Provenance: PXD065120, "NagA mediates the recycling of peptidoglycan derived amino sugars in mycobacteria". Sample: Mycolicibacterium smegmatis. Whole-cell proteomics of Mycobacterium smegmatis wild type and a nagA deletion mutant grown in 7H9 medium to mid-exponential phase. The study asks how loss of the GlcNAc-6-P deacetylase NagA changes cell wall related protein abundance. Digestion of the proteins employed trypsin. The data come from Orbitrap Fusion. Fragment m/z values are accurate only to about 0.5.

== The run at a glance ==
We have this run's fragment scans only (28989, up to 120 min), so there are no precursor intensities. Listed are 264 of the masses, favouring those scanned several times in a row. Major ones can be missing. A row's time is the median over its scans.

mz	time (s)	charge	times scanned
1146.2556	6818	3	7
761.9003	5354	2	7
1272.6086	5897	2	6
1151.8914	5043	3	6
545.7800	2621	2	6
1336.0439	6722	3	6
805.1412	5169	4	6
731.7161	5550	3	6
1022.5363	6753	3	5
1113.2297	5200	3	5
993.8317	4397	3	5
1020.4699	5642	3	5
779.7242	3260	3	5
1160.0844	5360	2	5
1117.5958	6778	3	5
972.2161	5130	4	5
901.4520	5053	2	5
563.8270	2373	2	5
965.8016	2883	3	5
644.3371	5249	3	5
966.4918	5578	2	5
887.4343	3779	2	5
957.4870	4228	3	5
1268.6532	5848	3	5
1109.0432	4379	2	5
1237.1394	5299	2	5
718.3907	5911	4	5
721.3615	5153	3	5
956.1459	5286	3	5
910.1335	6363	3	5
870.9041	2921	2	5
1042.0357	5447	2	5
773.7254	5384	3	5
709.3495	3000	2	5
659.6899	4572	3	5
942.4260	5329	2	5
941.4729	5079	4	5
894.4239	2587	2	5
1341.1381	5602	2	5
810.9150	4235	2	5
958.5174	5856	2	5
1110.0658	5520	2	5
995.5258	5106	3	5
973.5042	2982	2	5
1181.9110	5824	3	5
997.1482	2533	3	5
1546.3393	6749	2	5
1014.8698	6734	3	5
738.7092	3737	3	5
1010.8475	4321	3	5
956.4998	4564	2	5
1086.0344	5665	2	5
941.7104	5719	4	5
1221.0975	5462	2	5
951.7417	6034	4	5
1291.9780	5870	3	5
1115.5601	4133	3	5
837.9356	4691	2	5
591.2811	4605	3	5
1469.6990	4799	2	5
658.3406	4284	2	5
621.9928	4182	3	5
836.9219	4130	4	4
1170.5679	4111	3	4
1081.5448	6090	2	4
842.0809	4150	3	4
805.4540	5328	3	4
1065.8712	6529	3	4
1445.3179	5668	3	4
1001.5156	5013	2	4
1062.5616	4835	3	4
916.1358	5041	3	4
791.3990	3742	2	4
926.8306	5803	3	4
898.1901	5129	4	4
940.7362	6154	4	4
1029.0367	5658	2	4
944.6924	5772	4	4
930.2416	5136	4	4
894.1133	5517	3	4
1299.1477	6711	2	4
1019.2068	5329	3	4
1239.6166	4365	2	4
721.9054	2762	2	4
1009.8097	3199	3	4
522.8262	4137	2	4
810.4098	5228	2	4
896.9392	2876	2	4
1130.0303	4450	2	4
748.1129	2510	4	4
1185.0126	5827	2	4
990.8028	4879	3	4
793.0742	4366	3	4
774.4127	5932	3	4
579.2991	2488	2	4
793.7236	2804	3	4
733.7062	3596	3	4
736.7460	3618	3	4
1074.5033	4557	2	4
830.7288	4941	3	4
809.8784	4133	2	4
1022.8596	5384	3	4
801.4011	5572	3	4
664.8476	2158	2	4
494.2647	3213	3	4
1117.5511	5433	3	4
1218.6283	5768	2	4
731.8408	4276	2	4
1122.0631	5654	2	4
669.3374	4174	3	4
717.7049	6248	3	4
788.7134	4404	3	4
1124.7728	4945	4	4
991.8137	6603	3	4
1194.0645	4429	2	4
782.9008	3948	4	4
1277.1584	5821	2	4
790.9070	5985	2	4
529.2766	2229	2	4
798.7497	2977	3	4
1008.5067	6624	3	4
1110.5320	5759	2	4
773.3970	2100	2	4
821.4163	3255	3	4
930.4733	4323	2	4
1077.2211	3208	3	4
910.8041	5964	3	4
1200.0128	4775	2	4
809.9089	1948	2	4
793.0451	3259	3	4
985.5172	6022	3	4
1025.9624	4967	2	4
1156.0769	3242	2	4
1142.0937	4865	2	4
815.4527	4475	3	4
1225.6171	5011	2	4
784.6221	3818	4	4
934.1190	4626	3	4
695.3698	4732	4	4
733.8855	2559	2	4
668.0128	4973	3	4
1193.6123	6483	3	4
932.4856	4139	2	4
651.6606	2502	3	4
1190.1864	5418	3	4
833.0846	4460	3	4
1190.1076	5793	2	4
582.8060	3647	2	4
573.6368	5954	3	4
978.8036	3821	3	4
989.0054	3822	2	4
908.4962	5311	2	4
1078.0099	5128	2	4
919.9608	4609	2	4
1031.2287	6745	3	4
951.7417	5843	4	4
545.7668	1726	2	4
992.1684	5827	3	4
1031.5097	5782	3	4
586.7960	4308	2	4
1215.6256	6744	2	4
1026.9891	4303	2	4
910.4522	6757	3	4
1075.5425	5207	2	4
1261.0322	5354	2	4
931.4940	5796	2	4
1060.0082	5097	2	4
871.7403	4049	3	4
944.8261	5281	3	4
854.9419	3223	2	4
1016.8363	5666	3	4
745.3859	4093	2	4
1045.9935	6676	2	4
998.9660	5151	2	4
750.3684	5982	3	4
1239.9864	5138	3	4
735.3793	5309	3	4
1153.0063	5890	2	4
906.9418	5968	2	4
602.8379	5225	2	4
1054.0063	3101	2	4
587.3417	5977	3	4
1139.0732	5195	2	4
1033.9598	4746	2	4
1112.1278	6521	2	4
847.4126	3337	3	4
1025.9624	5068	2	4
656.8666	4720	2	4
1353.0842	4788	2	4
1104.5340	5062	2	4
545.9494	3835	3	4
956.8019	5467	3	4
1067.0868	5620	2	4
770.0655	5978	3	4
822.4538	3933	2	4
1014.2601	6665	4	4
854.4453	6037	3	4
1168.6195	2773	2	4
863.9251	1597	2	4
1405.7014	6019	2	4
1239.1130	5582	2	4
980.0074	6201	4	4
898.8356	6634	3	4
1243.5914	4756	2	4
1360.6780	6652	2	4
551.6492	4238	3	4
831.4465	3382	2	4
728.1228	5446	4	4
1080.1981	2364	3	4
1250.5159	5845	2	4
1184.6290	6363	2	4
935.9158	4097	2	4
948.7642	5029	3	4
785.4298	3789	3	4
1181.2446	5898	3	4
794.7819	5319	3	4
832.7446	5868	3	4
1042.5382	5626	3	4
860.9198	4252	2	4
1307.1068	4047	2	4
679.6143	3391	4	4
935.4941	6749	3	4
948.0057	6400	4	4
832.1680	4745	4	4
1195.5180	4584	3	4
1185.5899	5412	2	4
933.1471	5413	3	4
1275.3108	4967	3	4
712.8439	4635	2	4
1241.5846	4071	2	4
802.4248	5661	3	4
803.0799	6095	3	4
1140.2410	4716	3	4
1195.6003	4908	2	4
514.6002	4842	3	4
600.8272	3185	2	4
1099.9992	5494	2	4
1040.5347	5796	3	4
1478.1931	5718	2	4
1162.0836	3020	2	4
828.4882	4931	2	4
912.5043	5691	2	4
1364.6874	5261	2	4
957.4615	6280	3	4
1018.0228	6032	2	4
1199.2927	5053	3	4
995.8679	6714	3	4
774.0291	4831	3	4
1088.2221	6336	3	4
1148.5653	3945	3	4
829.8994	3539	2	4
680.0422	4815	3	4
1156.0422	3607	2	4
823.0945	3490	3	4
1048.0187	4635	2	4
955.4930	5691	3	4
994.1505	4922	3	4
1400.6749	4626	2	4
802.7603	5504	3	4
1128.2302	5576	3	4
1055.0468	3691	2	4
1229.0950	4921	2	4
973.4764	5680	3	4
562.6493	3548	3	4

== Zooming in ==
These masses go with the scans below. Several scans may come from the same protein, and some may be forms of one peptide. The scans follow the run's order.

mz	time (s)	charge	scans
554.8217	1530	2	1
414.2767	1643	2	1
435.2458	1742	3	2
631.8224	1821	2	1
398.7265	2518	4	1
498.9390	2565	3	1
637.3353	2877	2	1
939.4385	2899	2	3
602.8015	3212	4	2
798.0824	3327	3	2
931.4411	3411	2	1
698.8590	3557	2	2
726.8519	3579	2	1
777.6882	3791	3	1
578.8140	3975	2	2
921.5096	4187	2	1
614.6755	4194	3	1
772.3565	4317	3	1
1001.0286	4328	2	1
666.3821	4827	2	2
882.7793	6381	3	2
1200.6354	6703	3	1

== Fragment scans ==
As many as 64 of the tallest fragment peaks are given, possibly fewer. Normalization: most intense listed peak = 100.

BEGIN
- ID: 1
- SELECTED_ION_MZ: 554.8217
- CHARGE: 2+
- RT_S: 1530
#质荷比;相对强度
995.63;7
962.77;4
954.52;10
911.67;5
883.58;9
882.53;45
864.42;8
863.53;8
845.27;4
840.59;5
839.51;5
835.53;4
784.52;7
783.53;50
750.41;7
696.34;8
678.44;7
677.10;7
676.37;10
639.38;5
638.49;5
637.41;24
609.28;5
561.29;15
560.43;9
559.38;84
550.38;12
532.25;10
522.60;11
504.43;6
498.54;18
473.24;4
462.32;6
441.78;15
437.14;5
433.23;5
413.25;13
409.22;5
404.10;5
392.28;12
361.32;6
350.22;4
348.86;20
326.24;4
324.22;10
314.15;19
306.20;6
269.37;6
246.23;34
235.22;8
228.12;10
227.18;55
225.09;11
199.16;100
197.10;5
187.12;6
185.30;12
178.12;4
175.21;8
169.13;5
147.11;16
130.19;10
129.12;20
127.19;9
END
Peptide: LLVSHPSEVK
Probability correct: 99%
From: Transcriptional regulator, TetR family (MSMEI_4723, I7G658)
Identified fragments: y(1)-H2O (129.12); y(1) (147.11); a(2) (199.16); b(2) (227.18); y(2) (246.23); b(6)^2+ (324.22); b(3) (326.24); y(6)^2+ (348.86); y(7)^2+ (392.28); b(4) (413.25); y(8)^2+ (441.78); y(4) (462.32); y(9)^2+ (498.54); b(5) (550.38); y(5) (559.38); y(5) isotope (560.43); y(6)-H2O (678.44); y(6) (696.34); y(7) (783.53); y(7) isotope (784.52); a(8) (835.53); b(8) (863.53); y(8) (882.53); y(8) isotope (883.58); y(9) (995.63)

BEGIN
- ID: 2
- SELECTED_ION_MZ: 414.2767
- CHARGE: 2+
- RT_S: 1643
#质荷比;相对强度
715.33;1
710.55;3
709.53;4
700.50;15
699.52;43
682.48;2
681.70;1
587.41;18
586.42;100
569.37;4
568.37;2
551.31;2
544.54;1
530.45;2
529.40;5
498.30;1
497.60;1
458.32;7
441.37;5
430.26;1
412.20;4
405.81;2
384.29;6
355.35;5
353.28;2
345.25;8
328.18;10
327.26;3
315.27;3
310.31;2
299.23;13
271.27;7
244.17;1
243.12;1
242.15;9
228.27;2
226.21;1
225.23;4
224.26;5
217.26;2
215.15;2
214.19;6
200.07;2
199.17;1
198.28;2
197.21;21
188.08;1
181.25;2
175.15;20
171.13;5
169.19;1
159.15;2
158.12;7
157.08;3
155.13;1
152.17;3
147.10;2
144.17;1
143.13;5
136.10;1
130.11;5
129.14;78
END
Peptide: KIGAIGIR
Probability correct: 90%
From: Octanoyltransferase (lipB, A0R074)
Identified fragments: y(1)-H2O (157.08); y(1)-NH3 (158.12); y(1) (175.15); a(2) (214.19); b(2)-H2O (224.26); b(2) (242.15); b(3) (299.23); y(3)-NH3 (328.18); y(3) (345.25); b(4)-NH3 (353.28); y(4)-NH3 (441.37); y(4) (458.32); y(5) (529.40); y(5) isotope (530.45); y(6)-H2O (568.37); y(6)-NH3 (569.37); y(6) (586.42); y(6) isotope (587.41); y(7) (699.52); y(7) isotope (700.50)

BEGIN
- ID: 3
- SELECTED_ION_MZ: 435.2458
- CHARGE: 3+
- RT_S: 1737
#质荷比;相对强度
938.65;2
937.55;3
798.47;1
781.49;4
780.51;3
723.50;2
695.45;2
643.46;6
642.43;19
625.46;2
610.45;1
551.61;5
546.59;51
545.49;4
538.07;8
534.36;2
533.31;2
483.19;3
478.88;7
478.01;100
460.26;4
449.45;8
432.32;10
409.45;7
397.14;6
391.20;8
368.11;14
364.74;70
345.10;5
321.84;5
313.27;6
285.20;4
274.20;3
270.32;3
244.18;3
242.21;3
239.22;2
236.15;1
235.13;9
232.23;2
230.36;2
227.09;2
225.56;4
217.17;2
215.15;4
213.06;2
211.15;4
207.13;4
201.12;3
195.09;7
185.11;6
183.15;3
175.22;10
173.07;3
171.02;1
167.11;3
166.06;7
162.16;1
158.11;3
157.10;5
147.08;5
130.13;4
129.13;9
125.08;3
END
Peptide: DPHGVRPLSLGR
Probability correct: 99%
From: Amidophosphoribosyltransferase (purF, I7GEV3)
Identified fragments: y(1)-H2O (157.10); y(1) (175.22); a(2) (185.11); y(6)^2+ (321.84); y(10)^3+ (364.74); y(4) (432.32); y(8)^2+ (449.45); y(9)^2+ (478.01); y(5) (545.49); y(10)^2+ (546.59); y(6) (642.43); y(6) isotope (643.46); y(7) (798.47)

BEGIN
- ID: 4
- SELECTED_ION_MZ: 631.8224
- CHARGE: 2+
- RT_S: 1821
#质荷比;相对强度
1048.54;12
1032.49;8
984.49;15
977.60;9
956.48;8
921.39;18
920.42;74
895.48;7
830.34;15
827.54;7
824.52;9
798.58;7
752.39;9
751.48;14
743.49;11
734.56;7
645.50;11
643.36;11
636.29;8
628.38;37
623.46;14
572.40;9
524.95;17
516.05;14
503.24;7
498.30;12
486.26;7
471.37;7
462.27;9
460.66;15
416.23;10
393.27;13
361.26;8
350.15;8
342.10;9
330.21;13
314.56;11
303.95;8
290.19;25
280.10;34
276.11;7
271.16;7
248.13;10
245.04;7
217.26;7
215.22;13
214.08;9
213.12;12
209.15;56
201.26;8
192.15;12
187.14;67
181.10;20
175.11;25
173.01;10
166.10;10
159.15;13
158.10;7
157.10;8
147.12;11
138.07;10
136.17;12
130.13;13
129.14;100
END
Peptide: TLKPAEFADDR
Probability correct: 99%
From: RNA binding protein, contains S1 domain (Putative transcriptional accessory protein, RNA binding) (MSMEI_2765, I7G9M1)
Identified fragments: y(1)-H2O (157.10); y(1) (175.11); a(2) (187.14); b(2) (215.22); y(2) (290.19); y(9)^2+ (524.95); y(6) (752.39); y(8) (920.42); y(8) isotope (921.39); b(9)-NH3 (956.48); y(9) (1048.54)

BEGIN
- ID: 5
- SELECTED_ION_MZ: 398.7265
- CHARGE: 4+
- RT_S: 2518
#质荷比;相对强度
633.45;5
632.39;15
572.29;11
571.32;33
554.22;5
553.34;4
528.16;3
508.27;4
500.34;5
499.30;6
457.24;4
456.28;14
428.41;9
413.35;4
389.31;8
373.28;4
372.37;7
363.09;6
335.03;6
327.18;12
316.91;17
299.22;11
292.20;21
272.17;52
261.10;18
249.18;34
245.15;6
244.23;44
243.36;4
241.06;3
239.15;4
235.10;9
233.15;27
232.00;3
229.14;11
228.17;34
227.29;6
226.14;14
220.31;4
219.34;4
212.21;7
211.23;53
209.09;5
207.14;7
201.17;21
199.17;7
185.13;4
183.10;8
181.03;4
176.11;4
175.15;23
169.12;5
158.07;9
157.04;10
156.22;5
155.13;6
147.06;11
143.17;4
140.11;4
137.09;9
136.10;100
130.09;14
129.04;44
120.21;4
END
Peptide: ARVEDIYLPYKPK
Probability correct: 99%
From: RNA binding protein, contains S1 domain (Putative transcriptional accessory protein, RNA binding) (MSMEI_2765, I7G9M1)
Identified fragments: y(1)-H2O (129.04); immonium Y (136.10); y(1) (147.06); y(2)-H2O (226.14); b(2) (228.17); y(2) (244.23); y(6)^3+ (249.18); a(3) (299.22); y(5)^2+ (316.91); b(3) (327.18); y(3) (372.37); b(4) (456.28); b(4) isotope (457.24); b(5) (571.32); b(5) isotope (572.29); y(5) (632.39)

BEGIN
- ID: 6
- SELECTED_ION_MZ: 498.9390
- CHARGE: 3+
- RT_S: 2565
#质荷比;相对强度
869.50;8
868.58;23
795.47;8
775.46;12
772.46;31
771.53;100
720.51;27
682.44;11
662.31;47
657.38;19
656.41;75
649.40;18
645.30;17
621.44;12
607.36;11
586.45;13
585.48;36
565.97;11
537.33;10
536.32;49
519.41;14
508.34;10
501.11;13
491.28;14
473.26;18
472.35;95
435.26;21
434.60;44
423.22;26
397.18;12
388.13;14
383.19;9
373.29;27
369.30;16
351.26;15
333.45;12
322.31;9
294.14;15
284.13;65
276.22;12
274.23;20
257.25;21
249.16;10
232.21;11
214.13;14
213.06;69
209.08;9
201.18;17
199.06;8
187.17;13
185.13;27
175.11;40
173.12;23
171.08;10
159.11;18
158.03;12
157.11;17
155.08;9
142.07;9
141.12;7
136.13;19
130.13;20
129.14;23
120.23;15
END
Peptide: HGVELIAIGNGTASR
Probability correct: 99%
From: RNA binding protein, contains S1 domain (Putative transcriptional accessory protein, RNA binding) (MSMEI_2765, I7G9M1)
Identified fragments: y(1)-H2O (157.11); y(1) (175.11); b(3)-H2O (276.22); b(3) (294.14); b(4) (423.22); y(5) (491.28); a(5) (508.34); b(5) (536.32); b(5) isotope (537.33); a(6) (621.44); b(6) (649.40); y(7) (662.31); b(7) (720.51); y(8) (775.46)

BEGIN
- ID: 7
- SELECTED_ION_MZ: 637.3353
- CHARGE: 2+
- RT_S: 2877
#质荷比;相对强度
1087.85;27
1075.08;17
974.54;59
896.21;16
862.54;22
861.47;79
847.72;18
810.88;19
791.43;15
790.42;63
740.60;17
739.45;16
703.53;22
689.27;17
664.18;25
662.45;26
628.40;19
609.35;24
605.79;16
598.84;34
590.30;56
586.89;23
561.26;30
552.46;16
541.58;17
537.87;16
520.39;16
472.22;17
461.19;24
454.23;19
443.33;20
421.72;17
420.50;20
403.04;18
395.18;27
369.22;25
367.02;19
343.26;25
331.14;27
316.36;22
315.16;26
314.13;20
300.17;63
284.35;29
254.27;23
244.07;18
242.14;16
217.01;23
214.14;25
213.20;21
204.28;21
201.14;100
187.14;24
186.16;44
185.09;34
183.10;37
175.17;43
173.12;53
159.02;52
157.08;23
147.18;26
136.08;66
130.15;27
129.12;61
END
Peptide: EAVLASIEEQGK
Probability correct: 99%
From: RNA binding protein, contains S1 domain (Putative transcriptional accessory protein, RNA binding) (MSMEI_2765, I7G9M1)
Identified fragments: y(1)-H2O (129.12); y(1) (147.18); a(2) (173.12); b(2)-H2O (183.10); y(2)-H2O (186.16); b(2) (201.14); y(2) (204.28); b(3) (300.17); y(3)-H2O (314.13); y(3)-NH3 (315.16); b(4)-H2O (395.18); y(4) (461.19); y(5) (590.30); parent-H2O^2+ (628.40); y(6) (703.53); y(7) (790.42); y(7) isotope (791.43); y(8) (861.47); y(8) isotope (862.54); y(9) (974.54)

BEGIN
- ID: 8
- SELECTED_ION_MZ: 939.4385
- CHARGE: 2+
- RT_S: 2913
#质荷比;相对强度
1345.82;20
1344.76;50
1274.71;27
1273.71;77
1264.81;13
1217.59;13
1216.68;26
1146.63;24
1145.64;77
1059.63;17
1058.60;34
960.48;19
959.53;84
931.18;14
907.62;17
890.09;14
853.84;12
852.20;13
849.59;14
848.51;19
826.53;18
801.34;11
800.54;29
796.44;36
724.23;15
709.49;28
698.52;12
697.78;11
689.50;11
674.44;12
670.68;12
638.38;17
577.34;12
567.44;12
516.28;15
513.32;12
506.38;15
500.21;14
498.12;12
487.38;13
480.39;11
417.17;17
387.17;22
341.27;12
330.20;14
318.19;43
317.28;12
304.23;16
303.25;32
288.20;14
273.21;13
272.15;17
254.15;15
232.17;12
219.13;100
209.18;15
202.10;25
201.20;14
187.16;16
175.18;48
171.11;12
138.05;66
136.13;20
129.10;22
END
Peptide: AM[+15.9949]VSEAGASVYSASAYAAR
Probability correct: 99%
From: RNA binding protein, contains S1 domain (Putative transcriptional accessory protein, RNA binding) (MSMEI_2765, I7G9M1)
Identified fragments: immonium Y (136.13); y(1) (175.18); b(2)-H2O (201.20); b(2) (219.13); y(3) (317.28); b(3) (318.19); b(4)-H2O (387.17); y(4) (480.39); a(5) (506.38); b(5)-H2O (516.28); a(6) (577.34); y(6) (638.38); y(7) (709.49); y(8) (796.44); y(9) (959.53); y(9) isotope (960.48); y(10) (1058.60); y(10) isotope (1059.63); y(11) (1145.64); y(11) isotope (1146.63); y(12) (1216.68); y(12) isotope (1217.59); y(13) (1273.71); y(13) isotope (1274.71); y(14) (1344.76); y(14) isotope (1345.82)

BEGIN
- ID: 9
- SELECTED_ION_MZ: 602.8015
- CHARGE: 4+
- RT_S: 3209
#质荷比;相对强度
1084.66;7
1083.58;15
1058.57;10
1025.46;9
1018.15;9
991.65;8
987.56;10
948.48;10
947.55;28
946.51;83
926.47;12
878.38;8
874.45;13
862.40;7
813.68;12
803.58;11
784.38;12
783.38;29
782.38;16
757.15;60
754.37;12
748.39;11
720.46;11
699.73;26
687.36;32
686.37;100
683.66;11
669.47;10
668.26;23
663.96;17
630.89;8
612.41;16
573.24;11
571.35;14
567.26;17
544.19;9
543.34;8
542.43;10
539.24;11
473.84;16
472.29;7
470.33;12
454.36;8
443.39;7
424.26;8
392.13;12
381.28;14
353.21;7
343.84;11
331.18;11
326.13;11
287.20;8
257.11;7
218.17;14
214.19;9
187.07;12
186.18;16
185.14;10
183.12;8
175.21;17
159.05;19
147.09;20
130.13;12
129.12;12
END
Peptide: IRDGEDPLDASGVHPESYPVVR
Probability correct: 99%
From: RNA binding protein, contains S1 domain (Putative transcriptional accessory protein, RNA binding) (MSMEI_2765, I7G9M1)
Identified fragments: y(1) (175.21); y(2)-NH3 (257.11); b(6)^2+ (343.84); b(7)^2+ (392.13); b(4)-H2O (424.26); y(4) (470.33); y(8)^2+ (473.84); b(5) (571.35); b(6) (686.37); b(6) isotope (687.36); y(13)^2+ (699.73); y(6) (720.46); y(14)^2+ (757.15); b(7) (783.38); b(7) isotope (784.38); y(15)^2+ (813.68); y(16)^2+ (862.40); b(8)-H2O (878.38); y(8) (946.51); y(8) isotope (947.55); y(9) (1083.58); y(9) isotope (1084.66)

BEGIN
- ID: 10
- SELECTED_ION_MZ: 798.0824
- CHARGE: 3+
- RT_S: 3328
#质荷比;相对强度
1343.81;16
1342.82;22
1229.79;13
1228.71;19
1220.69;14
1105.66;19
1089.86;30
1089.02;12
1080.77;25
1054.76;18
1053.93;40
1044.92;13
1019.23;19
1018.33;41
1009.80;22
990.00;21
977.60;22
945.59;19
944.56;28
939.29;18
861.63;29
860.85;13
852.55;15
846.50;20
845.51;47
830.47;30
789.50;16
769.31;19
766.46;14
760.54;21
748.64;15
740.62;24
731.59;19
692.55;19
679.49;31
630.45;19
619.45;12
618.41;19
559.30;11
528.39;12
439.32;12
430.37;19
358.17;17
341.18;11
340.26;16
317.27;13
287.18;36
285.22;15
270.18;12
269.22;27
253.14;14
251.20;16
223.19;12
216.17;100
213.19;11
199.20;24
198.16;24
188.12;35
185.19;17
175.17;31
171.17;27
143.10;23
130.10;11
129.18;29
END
Peptide: NTAAGTGVALGHNGNLVNTAELAAR
Probability correct: 99%
From: Amidophosphoribosyltransferase (purF, I7GEV3)
Identified fragments: y(1) (175.17); a(2) (188.12); b(2)-H2O (198.16); b(2) (216.17); b(3)-H2O (269.22); b(3) (287.18); y(3) (317.27); b(4)-H2O (340.26); b(4) (358.17); y(4) (430.37); y(5) (559.30); y(6) (630.45); y(21)^3+ (679.49); y(7) or y(14)-H2O^2+ (731.59); y(14)^2+ (740.62); y(8) (845.51); y(8) isotope (846.50); y(19)^2+ (939.29); y(9) (944.56); y(9) isotope (945.59); y(21)^2+ (1018.33); y(22)^2+ (1053.93); y(23)^2+ (1089.02); y(12) (1228.71); y(12) isotope (1229.79); y(13) (1342.82); y(13) isotope (1343.81)

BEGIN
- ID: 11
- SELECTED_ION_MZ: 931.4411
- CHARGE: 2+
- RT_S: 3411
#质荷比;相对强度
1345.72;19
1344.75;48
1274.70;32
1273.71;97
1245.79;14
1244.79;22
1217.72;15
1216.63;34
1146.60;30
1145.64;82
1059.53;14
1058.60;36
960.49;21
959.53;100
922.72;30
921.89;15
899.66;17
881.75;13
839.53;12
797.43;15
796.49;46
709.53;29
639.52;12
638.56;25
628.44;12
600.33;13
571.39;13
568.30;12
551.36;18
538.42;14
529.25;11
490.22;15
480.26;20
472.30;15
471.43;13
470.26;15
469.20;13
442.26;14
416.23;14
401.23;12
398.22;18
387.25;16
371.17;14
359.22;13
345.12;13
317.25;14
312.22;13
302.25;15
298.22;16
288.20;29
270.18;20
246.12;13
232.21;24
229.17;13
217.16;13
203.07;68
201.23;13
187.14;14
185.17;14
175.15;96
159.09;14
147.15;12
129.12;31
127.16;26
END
Compared with scan 8, this peptide measures about 15.99 Da lighter. Shared peaks include scan 8's y(7), y(8), y(9), y(10), y(11), y(12), y(13) and y(14). Shifted by that mass: that scan's b(2) to 203.07, b(3) to 302.25.
Peptide: AMVSEAGASVYSASAYAAR
Probability correct: 99%
From: RNA binding protein, contains S1 domain (Putative transcriptional accessory protein, RNA binding) (MSMEI_2765, I7G9M1)
Identified fragments: y(1) or a(2) (175.15); b(2)-H2O (185.17); b(2) (203.07); y(2)-NH3 (229.17); y(2) (246.12); b(3) (302.25); y(3) (317.25); b(4)-H2O (371.17); y(4) or y(9)^2+ (480.26); a(5) (490.22); y(5) (551.36); b(6)-H2O (571.39); b(7)-H2O or y(13)-H2O^2+ (628.44); y(7) (709.53); y(8) (796.49); y(8) isotope (797.43); parent-H2O^2+ (922.72); y(9) (959.53); y(9) isotope (960.49); y(10) (1058.60); y(10) isotope (1059.53); y(11) (1145.64); y(11) isotope (1146.60); y(12) (1216.63); y(12) isotope (1217.72); y(13) (1273.71); y(13) isotope (1274.70); y(14) (1344.75); y(14) isotope (1345.72)

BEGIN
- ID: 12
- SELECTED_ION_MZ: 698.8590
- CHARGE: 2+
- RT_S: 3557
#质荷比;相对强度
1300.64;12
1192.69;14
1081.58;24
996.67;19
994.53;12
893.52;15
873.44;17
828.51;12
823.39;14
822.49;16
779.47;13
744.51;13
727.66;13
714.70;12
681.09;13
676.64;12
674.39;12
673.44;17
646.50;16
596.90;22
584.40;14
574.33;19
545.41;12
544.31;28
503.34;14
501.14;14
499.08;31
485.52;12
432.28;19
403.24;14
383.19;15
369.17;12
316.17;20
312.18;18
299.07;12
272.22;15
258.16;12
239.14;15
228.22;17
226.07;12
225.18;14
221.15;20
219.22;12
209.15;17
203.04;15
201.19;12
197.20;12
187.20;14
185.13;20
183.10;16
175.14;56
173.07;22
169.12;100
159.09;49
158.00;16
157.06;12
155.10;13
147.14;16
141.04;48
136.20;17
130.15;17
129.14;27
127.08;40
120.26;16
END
Peptide: PAFSTATFAAGVEK
Probability correct: 99%
From: RNA binding protein, contains S1 domain (Putative transcriptional accessory protein, RNA binding) (MSMEI_2765, I7G9M1)
Identified fragments: y(1)-H2O (129.14); a(2) (141.04); y(1) (147.14); b(2) (169.12); y(2)-H2O (258.16); b(3) (316.17); b(4) (403.24); y(4) (432.28); y(5) (503.34); y(6) (574.33); y(8) (822.49); y(9) (893.52); y(10) (994.53); y(11) (1081.58)

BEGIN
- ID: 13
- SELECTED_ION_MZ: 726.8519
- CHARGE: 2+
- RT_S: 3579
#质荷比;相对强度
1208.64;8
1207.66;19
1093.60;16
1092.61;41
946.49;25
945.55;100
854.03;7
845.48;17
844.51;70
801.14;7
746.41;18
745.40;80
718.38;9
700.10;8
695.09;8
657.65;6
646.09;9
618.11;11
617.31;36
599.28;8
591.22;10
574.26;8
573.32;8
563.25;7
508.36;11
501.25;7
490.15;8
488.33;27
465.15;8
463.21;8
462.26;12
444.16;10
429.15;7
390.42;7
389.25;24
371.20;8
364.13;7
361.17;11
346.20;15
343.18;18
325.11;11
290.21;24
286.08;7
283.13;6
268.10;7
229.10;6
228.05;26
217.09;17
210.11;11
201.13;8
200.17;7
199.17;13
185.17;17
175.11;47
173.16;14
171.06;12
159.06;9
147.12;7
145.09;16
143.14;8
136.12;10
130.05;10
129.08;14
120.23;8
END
Peptide: GSTDFTVQEVVDR
Probability correct: 99%
From: Transcriptional regulator, TetR family (MSMEI_4723, I7G658)
Identified fragments: immonium F (120.23); b(2) (145.09); y(1) (175.11); b(3)-H2O (228.05); y(2) (290.21); b(4)-H2O (343.18); b(4) (361.17); y(6)-H2O^2+ (364.13); y(3)-H2O (371.20); y(3) (389.25); y(3) isotope (390.42); y(4) (488.33); b(5)-H2O (490.15); b(5) (508.36); b(6)-H2O (591.22); y(5)-H2O (599.28); y(5) (617.31); y(6) (745.40); y(6) isotope (746.41); y(7) (844.51); y(7) isotope (845.48); y(8) (945.55); y(8) isotope (946.49); y(9) (1092.61); y(9) isotope (1093.60); y(10) (1207.66); y(10) isotope (1208.64)

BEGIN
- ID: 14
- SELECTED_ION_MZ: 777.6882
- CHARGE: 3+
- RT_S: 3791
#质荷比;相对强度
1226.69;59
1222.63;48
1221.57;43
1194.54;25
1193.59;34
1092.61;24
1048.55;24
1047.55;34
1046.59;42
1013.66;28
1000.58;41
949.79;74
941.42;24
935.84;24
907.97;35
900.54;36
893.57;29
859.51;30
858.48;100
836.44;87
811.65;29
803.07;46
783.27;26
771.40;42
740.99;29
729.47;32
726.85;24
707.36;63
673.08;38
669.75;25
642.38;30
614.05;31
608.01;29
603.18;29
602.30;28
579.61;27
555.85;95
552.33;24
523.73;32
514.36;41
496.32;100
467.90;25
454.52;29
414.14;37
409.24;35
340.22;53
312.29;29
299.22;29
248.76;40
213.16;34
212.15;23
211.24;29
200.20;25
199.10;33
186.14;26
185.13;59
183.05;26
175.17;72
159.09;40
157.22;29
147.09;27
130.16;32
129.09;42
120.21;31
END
Peptide: FRDYFEFSEPLEQM[+15.9949]PSHR
Probability correct: 99%
From: RNA binding protein, contains S1 domain (Putative transcriptional accessory protein, RNA binding) (MSMEI_2765, I7G9M1)
Identified fragments: immonium F (120.21); y(1) (175.17); y(4)^2+ (248.76); y(2) (312.29); y(10)^3+ (414.14); y(4) (496.32); y(9)^2+ (555.85); b(9)-H2O^2+ (602.30); b(5) (729.47); y(6) (771.40); b(6) (858.48); b(6) isotope (859.51); y(7) (900.54); y(8) (1013.66); b(8) or y(17)^2+ (1092.61); b(9) (1221.57)

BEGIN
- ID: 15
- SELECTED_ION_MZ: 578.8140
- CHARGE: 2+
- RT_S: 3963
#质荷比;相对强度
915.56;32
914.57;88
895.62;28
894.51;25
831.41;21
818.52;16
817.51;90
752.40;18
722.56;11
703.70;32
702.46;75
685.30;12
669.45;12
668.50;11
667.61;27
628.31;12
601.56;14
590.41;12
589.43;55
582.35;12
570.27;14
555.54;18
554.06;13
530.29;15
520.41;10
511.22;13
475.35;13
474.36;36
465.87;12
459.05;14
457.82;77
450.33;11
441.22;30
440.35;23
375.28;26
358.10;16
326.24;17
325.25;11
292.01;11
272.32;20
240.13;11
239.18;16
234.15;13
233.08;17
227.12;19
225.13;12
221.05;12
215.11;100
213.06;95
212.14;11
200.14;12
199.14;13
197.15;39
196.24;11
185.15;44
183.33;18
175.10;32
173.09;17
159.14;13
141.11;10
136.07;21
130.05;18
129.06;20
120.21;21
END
Peptide: ELPDLDVTVR
Probability correct: 99%
From: RNA binding protein, contains S1 domain (Putative transcriptional accessory protein, RNA binding) (MSMEI_2765, I7G9M1)
Identified fragments: y(1) (175.10); a(2) (215.11); b(2)-H2O (225.13); y(3) (375.28); y(8)^2+ (457.82); y(4) (474.36); y(4) isotope (475.35); y(5) (589.43); y(5) isotope (590.41); y(6) (702.46); y(7) (817.51); y(7) isotope (818.52); y(8) (914.57); y(8) isotope (915.56)

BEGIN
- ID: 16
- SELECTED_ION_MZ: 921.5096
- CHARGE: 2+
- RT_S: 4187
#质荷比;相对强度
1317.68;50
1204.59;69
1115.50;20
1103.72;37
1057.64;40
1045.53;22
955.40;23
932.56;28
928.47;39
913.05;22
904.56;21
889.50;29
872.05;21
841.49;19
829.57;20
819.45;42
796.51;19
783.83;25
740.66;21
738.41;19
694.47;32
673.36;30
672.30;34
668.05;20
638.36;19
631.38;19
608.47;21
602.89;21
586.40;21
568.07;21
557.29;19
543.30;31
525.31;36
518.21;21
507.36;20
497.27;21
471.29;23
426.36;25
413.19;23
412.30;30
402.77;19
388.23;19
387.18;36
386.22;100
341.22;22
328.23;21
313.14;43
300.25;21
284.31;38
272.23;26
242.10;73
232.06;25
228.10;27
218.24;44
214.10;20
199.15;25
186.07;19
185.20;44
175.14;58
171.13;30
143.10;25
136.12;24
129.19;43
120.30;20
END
Peptide: VAIQLLFESSRPDPAAK
Probability correct: 99%
From: Transcriptional regulator, TetR family (MSMEI_4723, I7G658)
Identified fragments: y(1)-H2O (129.19); a(2) (143.10); b(2) (171.13); y(2) (218.24); y(3)-NH3 (272.23); b(3) (284.31); y(4) (386.22); y(4) isotope (387.18); b(4) (412.30); a(5) (497.27); b(5)-H2O (507.36); b(5) (525.31); y(11)^2+ (602.89); b(6) (638.36); y(8) (841.49); y(16)^2+ (872.05); y(9) (928.47); y(10) (1057.64); y(11) (1204.59); y(12) (1317.68)

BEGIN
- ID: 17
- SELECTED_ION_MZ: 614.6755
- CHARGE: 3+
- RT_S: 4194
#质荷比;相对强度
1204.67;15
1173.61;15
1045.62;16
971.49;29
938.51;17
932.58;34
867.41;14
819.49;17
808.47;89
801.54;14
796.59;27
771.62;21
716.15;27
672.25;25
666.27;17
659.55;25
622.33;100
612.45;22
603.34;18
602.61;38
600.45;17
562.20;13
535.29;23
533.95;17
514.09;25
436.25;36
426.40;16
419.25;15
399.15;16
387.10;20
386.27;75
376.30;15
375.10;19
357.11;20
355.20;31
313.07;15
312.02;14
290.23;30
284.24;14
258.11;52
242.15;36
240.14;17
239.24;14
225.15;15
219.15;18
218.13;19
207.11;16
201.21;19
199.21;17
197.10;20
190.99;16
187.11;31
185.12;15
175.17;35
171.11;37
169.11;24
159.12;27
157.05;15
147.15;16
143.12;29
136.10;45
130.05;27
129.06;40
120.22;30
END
The same neutral mass as scan 16, at another charge and at about the same time. Recurring here: scan 16's b(2), b(3), y(2), y(4), y(11) and y(11)^2+.
Peptide: VAIQLLFESSRPDPAAK
Probability correct: 99%
From: Transcriptional regulator, TetR family (MSMEI_4723, I7G658)
Identified fragments: immonium F (120.22); y(1)-H2O (129.06); a(2) (143.12); y(1) (147.15); b(2) (171.11); y(2)-NH3 (201.21); y(2) (218.13); b(3) (284.24); y(4) (386.27); y(4) isotope (387.10); y(11)^2+ (602.61); y(12)^2+ (659.55); y(13)^2+ (716.15); y(11) (1204.67)

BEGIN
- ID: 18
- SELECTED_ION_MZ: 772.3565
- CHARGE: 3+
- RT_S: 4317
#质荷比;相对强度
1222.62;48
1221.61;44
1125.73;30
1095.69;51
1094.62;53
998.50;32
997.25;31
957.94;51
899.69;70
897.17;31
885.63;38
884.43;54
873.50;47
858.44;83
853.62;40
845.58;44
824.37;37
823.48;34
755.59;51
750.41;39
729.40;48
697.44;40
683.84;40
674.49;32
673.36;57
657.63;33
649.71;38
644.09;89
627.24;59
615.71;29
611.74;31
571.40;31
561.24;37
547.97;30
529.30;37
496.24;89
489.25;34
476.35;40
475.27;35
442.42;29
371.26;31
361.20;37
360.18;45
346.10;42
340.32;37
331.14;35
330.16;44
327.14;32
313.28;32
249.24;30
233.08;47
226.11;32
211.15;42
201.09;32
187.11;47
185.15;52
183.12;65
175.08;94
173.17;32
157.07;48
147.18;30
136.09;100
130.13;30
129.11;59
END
Compared with scan 14, the neutral mass is about 16.00 Da lighter. Recurring here: that scan's b(6), b(9), y(1) and y(4). Shifted by that mass, divided by the ion's charge: scan 14's y(6) to 755.59, y(7) to 884.43, y(9)^2+ to 547.97.
Peptide: FRDYFEFSEPLEQMPSHR
Probability correct: 99%
From: RNA binding protein, contains S1 domain (Putative transcriptional accessory protein, RNA binding) (MSMEI_2765, I7G9M1)
Identified fragments: immonium Y (136.09); y(1) (175.08); y(4) (496.24); y(9)^2+ (547.97); y(5) (627.24); b(5) or y(12)^2+ (729.40); y(6) (755.59); b(6) (858.44); y(7) (884.43); y(7) isotope (885.63); y(9) (1094.62); b(9) (1221.61)

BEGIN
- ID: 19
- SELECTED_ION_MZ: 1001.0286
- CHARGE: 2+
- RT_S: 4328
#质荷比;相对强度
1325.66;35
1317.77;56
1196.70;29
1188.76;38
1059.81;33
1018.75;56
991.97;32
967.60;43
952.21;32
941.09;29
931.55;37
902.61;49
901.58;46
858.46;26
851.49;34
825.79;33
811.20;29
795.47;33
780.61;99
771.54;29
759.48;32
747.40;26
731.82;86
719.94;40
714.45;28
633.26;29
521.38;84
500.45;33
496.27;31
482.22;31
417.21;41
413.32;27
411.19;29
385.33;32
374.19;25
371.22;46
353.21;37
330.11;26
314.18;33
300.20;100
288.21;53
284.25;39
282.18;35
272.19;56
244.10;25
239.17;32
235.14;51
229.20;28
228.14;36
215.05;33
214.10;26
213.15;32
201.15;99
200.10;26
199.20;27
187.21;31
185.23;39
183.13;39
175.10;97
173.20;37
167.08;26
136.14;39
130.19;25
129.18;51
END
Relative to scan 7, this peptide measures about 727.39 Da heavier. Shared peaks include scan 7's b(2) and b(3). Shifted by that mass: scan 7's y(2) to 931.55 (y(8) here), y(4) to 1188.76 (y(10) here), y(5) to 1317.77 (y(11) here).
Peptide: EAVLASIEEQGKLTDELR
Probability correct: 99%
From: RNA binding protein, contains S1 domain (Putative transcriptional accessory protein, RNA binding) (MSMEI_2765, I7G9M1)
Identified fragments: a(2) (173.20); y(1) (175.10); b(2)-H2O (183.13); b(2) (201.15); a(3) (272.19); b(3)-H2O (282.18); y(2) (288.21); b(3) (300.20); b(4) (413.32); y(3) (417.21); y(5) (633.26); y(13)^2+ (759.48); y(15)^2+ (851.49); y(8) (931.55); parent-H2O^2+ (991.97); y(9) (1059.81); y(10) (1188.76); y(11) (1317.77)

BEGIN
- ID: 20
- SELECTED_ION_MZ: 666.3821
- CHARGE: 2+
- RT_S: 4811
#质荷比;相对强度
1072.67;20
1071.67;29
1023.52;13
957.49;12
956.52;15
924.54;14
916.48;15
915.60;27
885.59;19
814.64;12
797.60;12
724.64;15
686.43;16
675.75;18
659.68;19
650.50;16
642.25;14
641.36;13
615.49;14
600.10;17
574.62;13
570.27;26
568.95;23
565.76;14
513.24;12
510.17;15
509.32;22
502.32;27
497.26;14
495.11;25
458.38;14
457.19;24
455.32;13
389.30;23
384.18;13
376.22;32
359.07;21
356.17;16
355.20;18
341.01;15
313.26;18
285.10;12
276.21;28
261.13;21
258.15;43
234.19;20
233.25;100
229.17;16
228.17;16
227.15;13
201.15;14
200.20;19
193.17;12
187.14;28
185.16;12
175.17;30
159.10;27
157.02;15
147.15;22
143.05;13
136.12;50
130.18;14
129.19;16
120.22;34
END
Peptide: FLDAAQAIIIEK
Probability correct: 99%
From: Transcriptional regulator, TetR family (MSMEI_4723, I7G658)
Identified fragments: y(1)-H2O (129.19); y(1) (147.15); a(2) (233.25); y(2)-H2O (258.15); b(2) (261.13); y(2) (276.21); b(3) (376.22); y(3) (389.30); y(4) (502.32); y(5) (615.49); y(6) (686.43); y(7) (814.64); y(8) (885.59); a(9) (915.60); y(9) (956.52); y(10) (1071.67); y(10) isotope (1072.67)

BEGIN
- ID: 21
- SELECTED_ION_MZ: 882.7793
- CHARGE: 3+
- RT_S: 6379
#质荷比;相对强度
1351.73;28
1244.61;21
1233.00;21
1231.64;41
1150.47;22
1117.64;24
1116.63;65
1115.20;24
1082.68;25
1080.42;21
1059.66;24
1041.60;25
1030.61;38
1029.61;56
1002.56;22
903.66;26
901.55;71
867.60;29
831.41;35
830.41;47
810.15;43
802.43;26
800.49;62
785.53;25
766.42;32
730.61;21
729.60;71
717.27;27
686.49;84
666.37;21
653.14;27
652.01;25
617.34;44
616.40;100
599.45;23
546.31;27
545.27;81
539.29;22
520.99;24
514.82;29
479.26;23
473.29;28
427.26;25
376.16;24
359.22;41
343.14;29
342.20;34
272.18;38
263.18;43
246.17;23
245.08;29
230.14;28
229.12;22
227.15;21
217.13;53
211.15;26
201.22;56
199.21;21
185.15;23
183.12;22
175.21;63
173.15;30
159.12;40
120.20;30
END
Peptide: M[+15.9949]DLGFHIPIFDIDGGTTAIAGELAR
Probability correct: 99%
From: Monooxygenase (MSMEG_1749, A0QT84)
Identified fragments: immonium F (120.20); y(1) (175.21); y(2)-NH3 (229.12); b(2)-H2O (245.08); y(2) (246.17); b(2) (263.18); y(3)-NH3 (342.20); y(3) (359.22); b(3) (376.16); b(9)^2+ (520.99); y(5) (545.27); y(5) isotope (546.31); y(6) (616.40); y(6) isotope (617.34); b(11)^2+ (652.01); b(6) (717.27); y(7) (729.60); b(14)-H2O^2+ (785.53); y(8) (800.49); a(7) (802.43); b(7) (830.41); y(9) (901.55); y(10) (1002.56); y(11)-H2O (1041.60); y(11) (1059.66); b(21)^2+ (1080.42); y(12) (1116.63); y(12) isotope (1117.64); y(13) (1231.64)

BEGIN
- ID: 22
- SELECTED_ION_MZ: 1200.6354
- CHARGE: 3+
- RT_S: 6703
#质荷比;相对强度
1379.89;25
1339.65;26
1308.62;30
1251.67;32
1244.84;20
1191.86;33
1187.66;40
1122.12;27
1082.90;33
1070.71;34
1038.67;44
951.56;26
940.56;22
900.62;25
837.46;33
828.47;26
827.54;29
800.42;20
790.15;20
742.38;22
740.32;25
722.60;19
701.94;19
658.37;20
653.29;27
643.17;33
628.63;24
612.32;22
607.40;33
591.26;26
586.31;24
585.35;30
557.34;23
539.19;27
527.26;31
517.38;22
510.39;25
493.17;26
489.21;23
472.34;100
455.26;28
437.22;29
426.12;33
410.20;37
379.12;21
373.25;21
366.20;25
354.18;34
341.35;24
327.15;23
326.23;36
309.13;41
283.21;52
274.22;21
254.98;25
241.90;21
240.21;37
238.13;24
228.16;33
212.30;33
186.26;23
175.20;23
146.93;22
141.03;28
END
Peptide: GGPAATTDSDILGALLAHGAADATLEQAALELLPTVR
Probability correct: 90%
From: Amidophosphoribosyltransferase (purF, I7GEV3)
Identified fragments: y(1) (175.20); y(2) (274.22); b(4) (283.21); a(5) (326.23); b(5) (354.18); b(6)-H2O or b(10)^2+ (437.22); b(6) (455.26); y(4) (472.34); y(5) (585.35); b(8)-H2O (653.29); b(9)-H2O (740.32); y(7) (827.54); y(8) (940.56); y(20)^2+ (1038.67); y(10) or y(32)^3+ (1082.90); y(23)^2+ (1187.66); y(25)^2+ (1251.67)

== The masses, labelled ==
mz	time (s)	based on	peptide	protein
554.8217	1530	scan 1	LLVSHPSEVK	Transcriptional regulator, TetR family (I7G658)
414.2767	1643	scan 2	KIGAIGIR	lipB
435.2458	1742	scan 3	DPHGVRPLSLGR	purF
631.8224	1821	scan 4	TLKPAEFADDR	RNA binding protein, contains S1 domain (Putative transcriptional accessory protein, RNA binding) (I7G9M1)
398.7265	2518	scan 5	ARVEDIYLPYKPK	RNA binding protein, contains S1 domain (Putative transcriptional accessory protein, RNA binding) (I7G9M1)
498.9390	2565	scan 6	HGVELIAIGNGTASR	RNA binding protein, contains S1 domain (Putative transcriptional accessory protein, RNA binding) (I7G9M1)
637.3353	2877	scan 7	EAVLASIEEQGK	RNA binding protein, contains S1 domain (Putative transcriptional accessory protein, RNA binding) (I7G9M1)
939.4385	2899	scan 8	AM[+15.9949]VSEAGASVYSASAYAAR	RNA binding protein, contains S1 domain (Putative transcriptional accessory protein, RNA binding) (I7G9M1)
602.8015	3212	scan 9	IRDGEDPLDASGVHPESYPVVR	RNA binding protein, contains S1 domain (Putative transcriptional accessory protein, RNA binding) (I7G9M1)
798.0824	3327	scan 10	NTAAGTGVALGHNGNLVNTAELAAR	purF
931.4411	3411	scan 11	AMVSEAGASVYSASAYAAR	RNA binding protein, contains S1 domain (Putative transcriptional accessory protein, RNA binding) (I7G9M1)
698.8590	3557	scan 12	PAFSTATFAAGVEK	RNA binding protein, contains S1 domain (Putative transcriptional accessory protein, RNA binding) (I7G9M1)
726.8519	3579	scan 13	GSTDFTVQEVVDR	Transcriptional regulator, TetR family (I7G658)
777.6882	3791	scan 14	FRDYFEFSEPLEQM[+15.9949]PSHR	RNA binding protein, contains S1 domain (Putative transcriptional accessory protein, RNA binding) (I7G9M1)
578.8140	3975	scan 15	ELPDLDVTVR	RNA binding protein, contains S1 domain (Putative transcriptional accessory protein, RNA binding) (I7G9M1)
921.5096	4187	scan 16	VAIQLLFESSRPDPAAK	Transcriptional regulator, TetR family (I7G658)
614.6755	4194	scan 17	VAIQLLFESSRPDPAAK	Transcriptional regulator, TetR family (I7G658)
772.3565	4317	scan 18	FRDYFEFSEPLEQMPSHR	RNA binding protein, contains S1 domain (Putative transcriptional accessory protein, RNA binding) (I7G9M1)
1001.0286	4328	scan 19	EAVLASIEEQGKLTDELR	RNA binding protein, contains S1 domain (Putative transcriptional accessory protein, RNA binding) (I7G9M1)
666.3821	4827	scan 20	FLDAAQAIIIEK	Transcriptional regulator, TetR family (I7G658)
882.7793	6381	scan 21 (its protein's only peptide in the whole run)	M[+15.9949]DLGFHIPIFDIDGGTTAIAGELAR	Monooxygenase (A0QT84) (rests on one peptide)
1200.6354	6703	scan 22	GGPAATTDSDILGALLAHGAADATLEQAALELLPTVR	purF

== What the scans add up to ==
- Scans 1, 13, 16, 17 and 20: 4 peptides of Transcriptional regulator, TetR family (MSMEI_4723, I7G658). These scans cover residues 33-57, 107-123 and 134-143 of its 220 residues.
- Scans 3, 10 and 22: 3 peptides of Amidophosphoribosyltransferase (purF, I7GEV3). These scans cover residues 107-131, 142-178 and 196-207 of its 511 residues.
- Scans 4, 5, 6, 7, 8, 9, 11, 12, 14, 15, 18 and 19: 10 peptides of RNA binding protein, contains S1 domain (Putative transcriptional accessory protein, RNA binding) (MSMEI_2765, I7G9M1). These scans cover residues 82-99, 109-121, 217-234, 386-400, 424-452, 567-588, 610-620 and 642-655 of its 800 residues.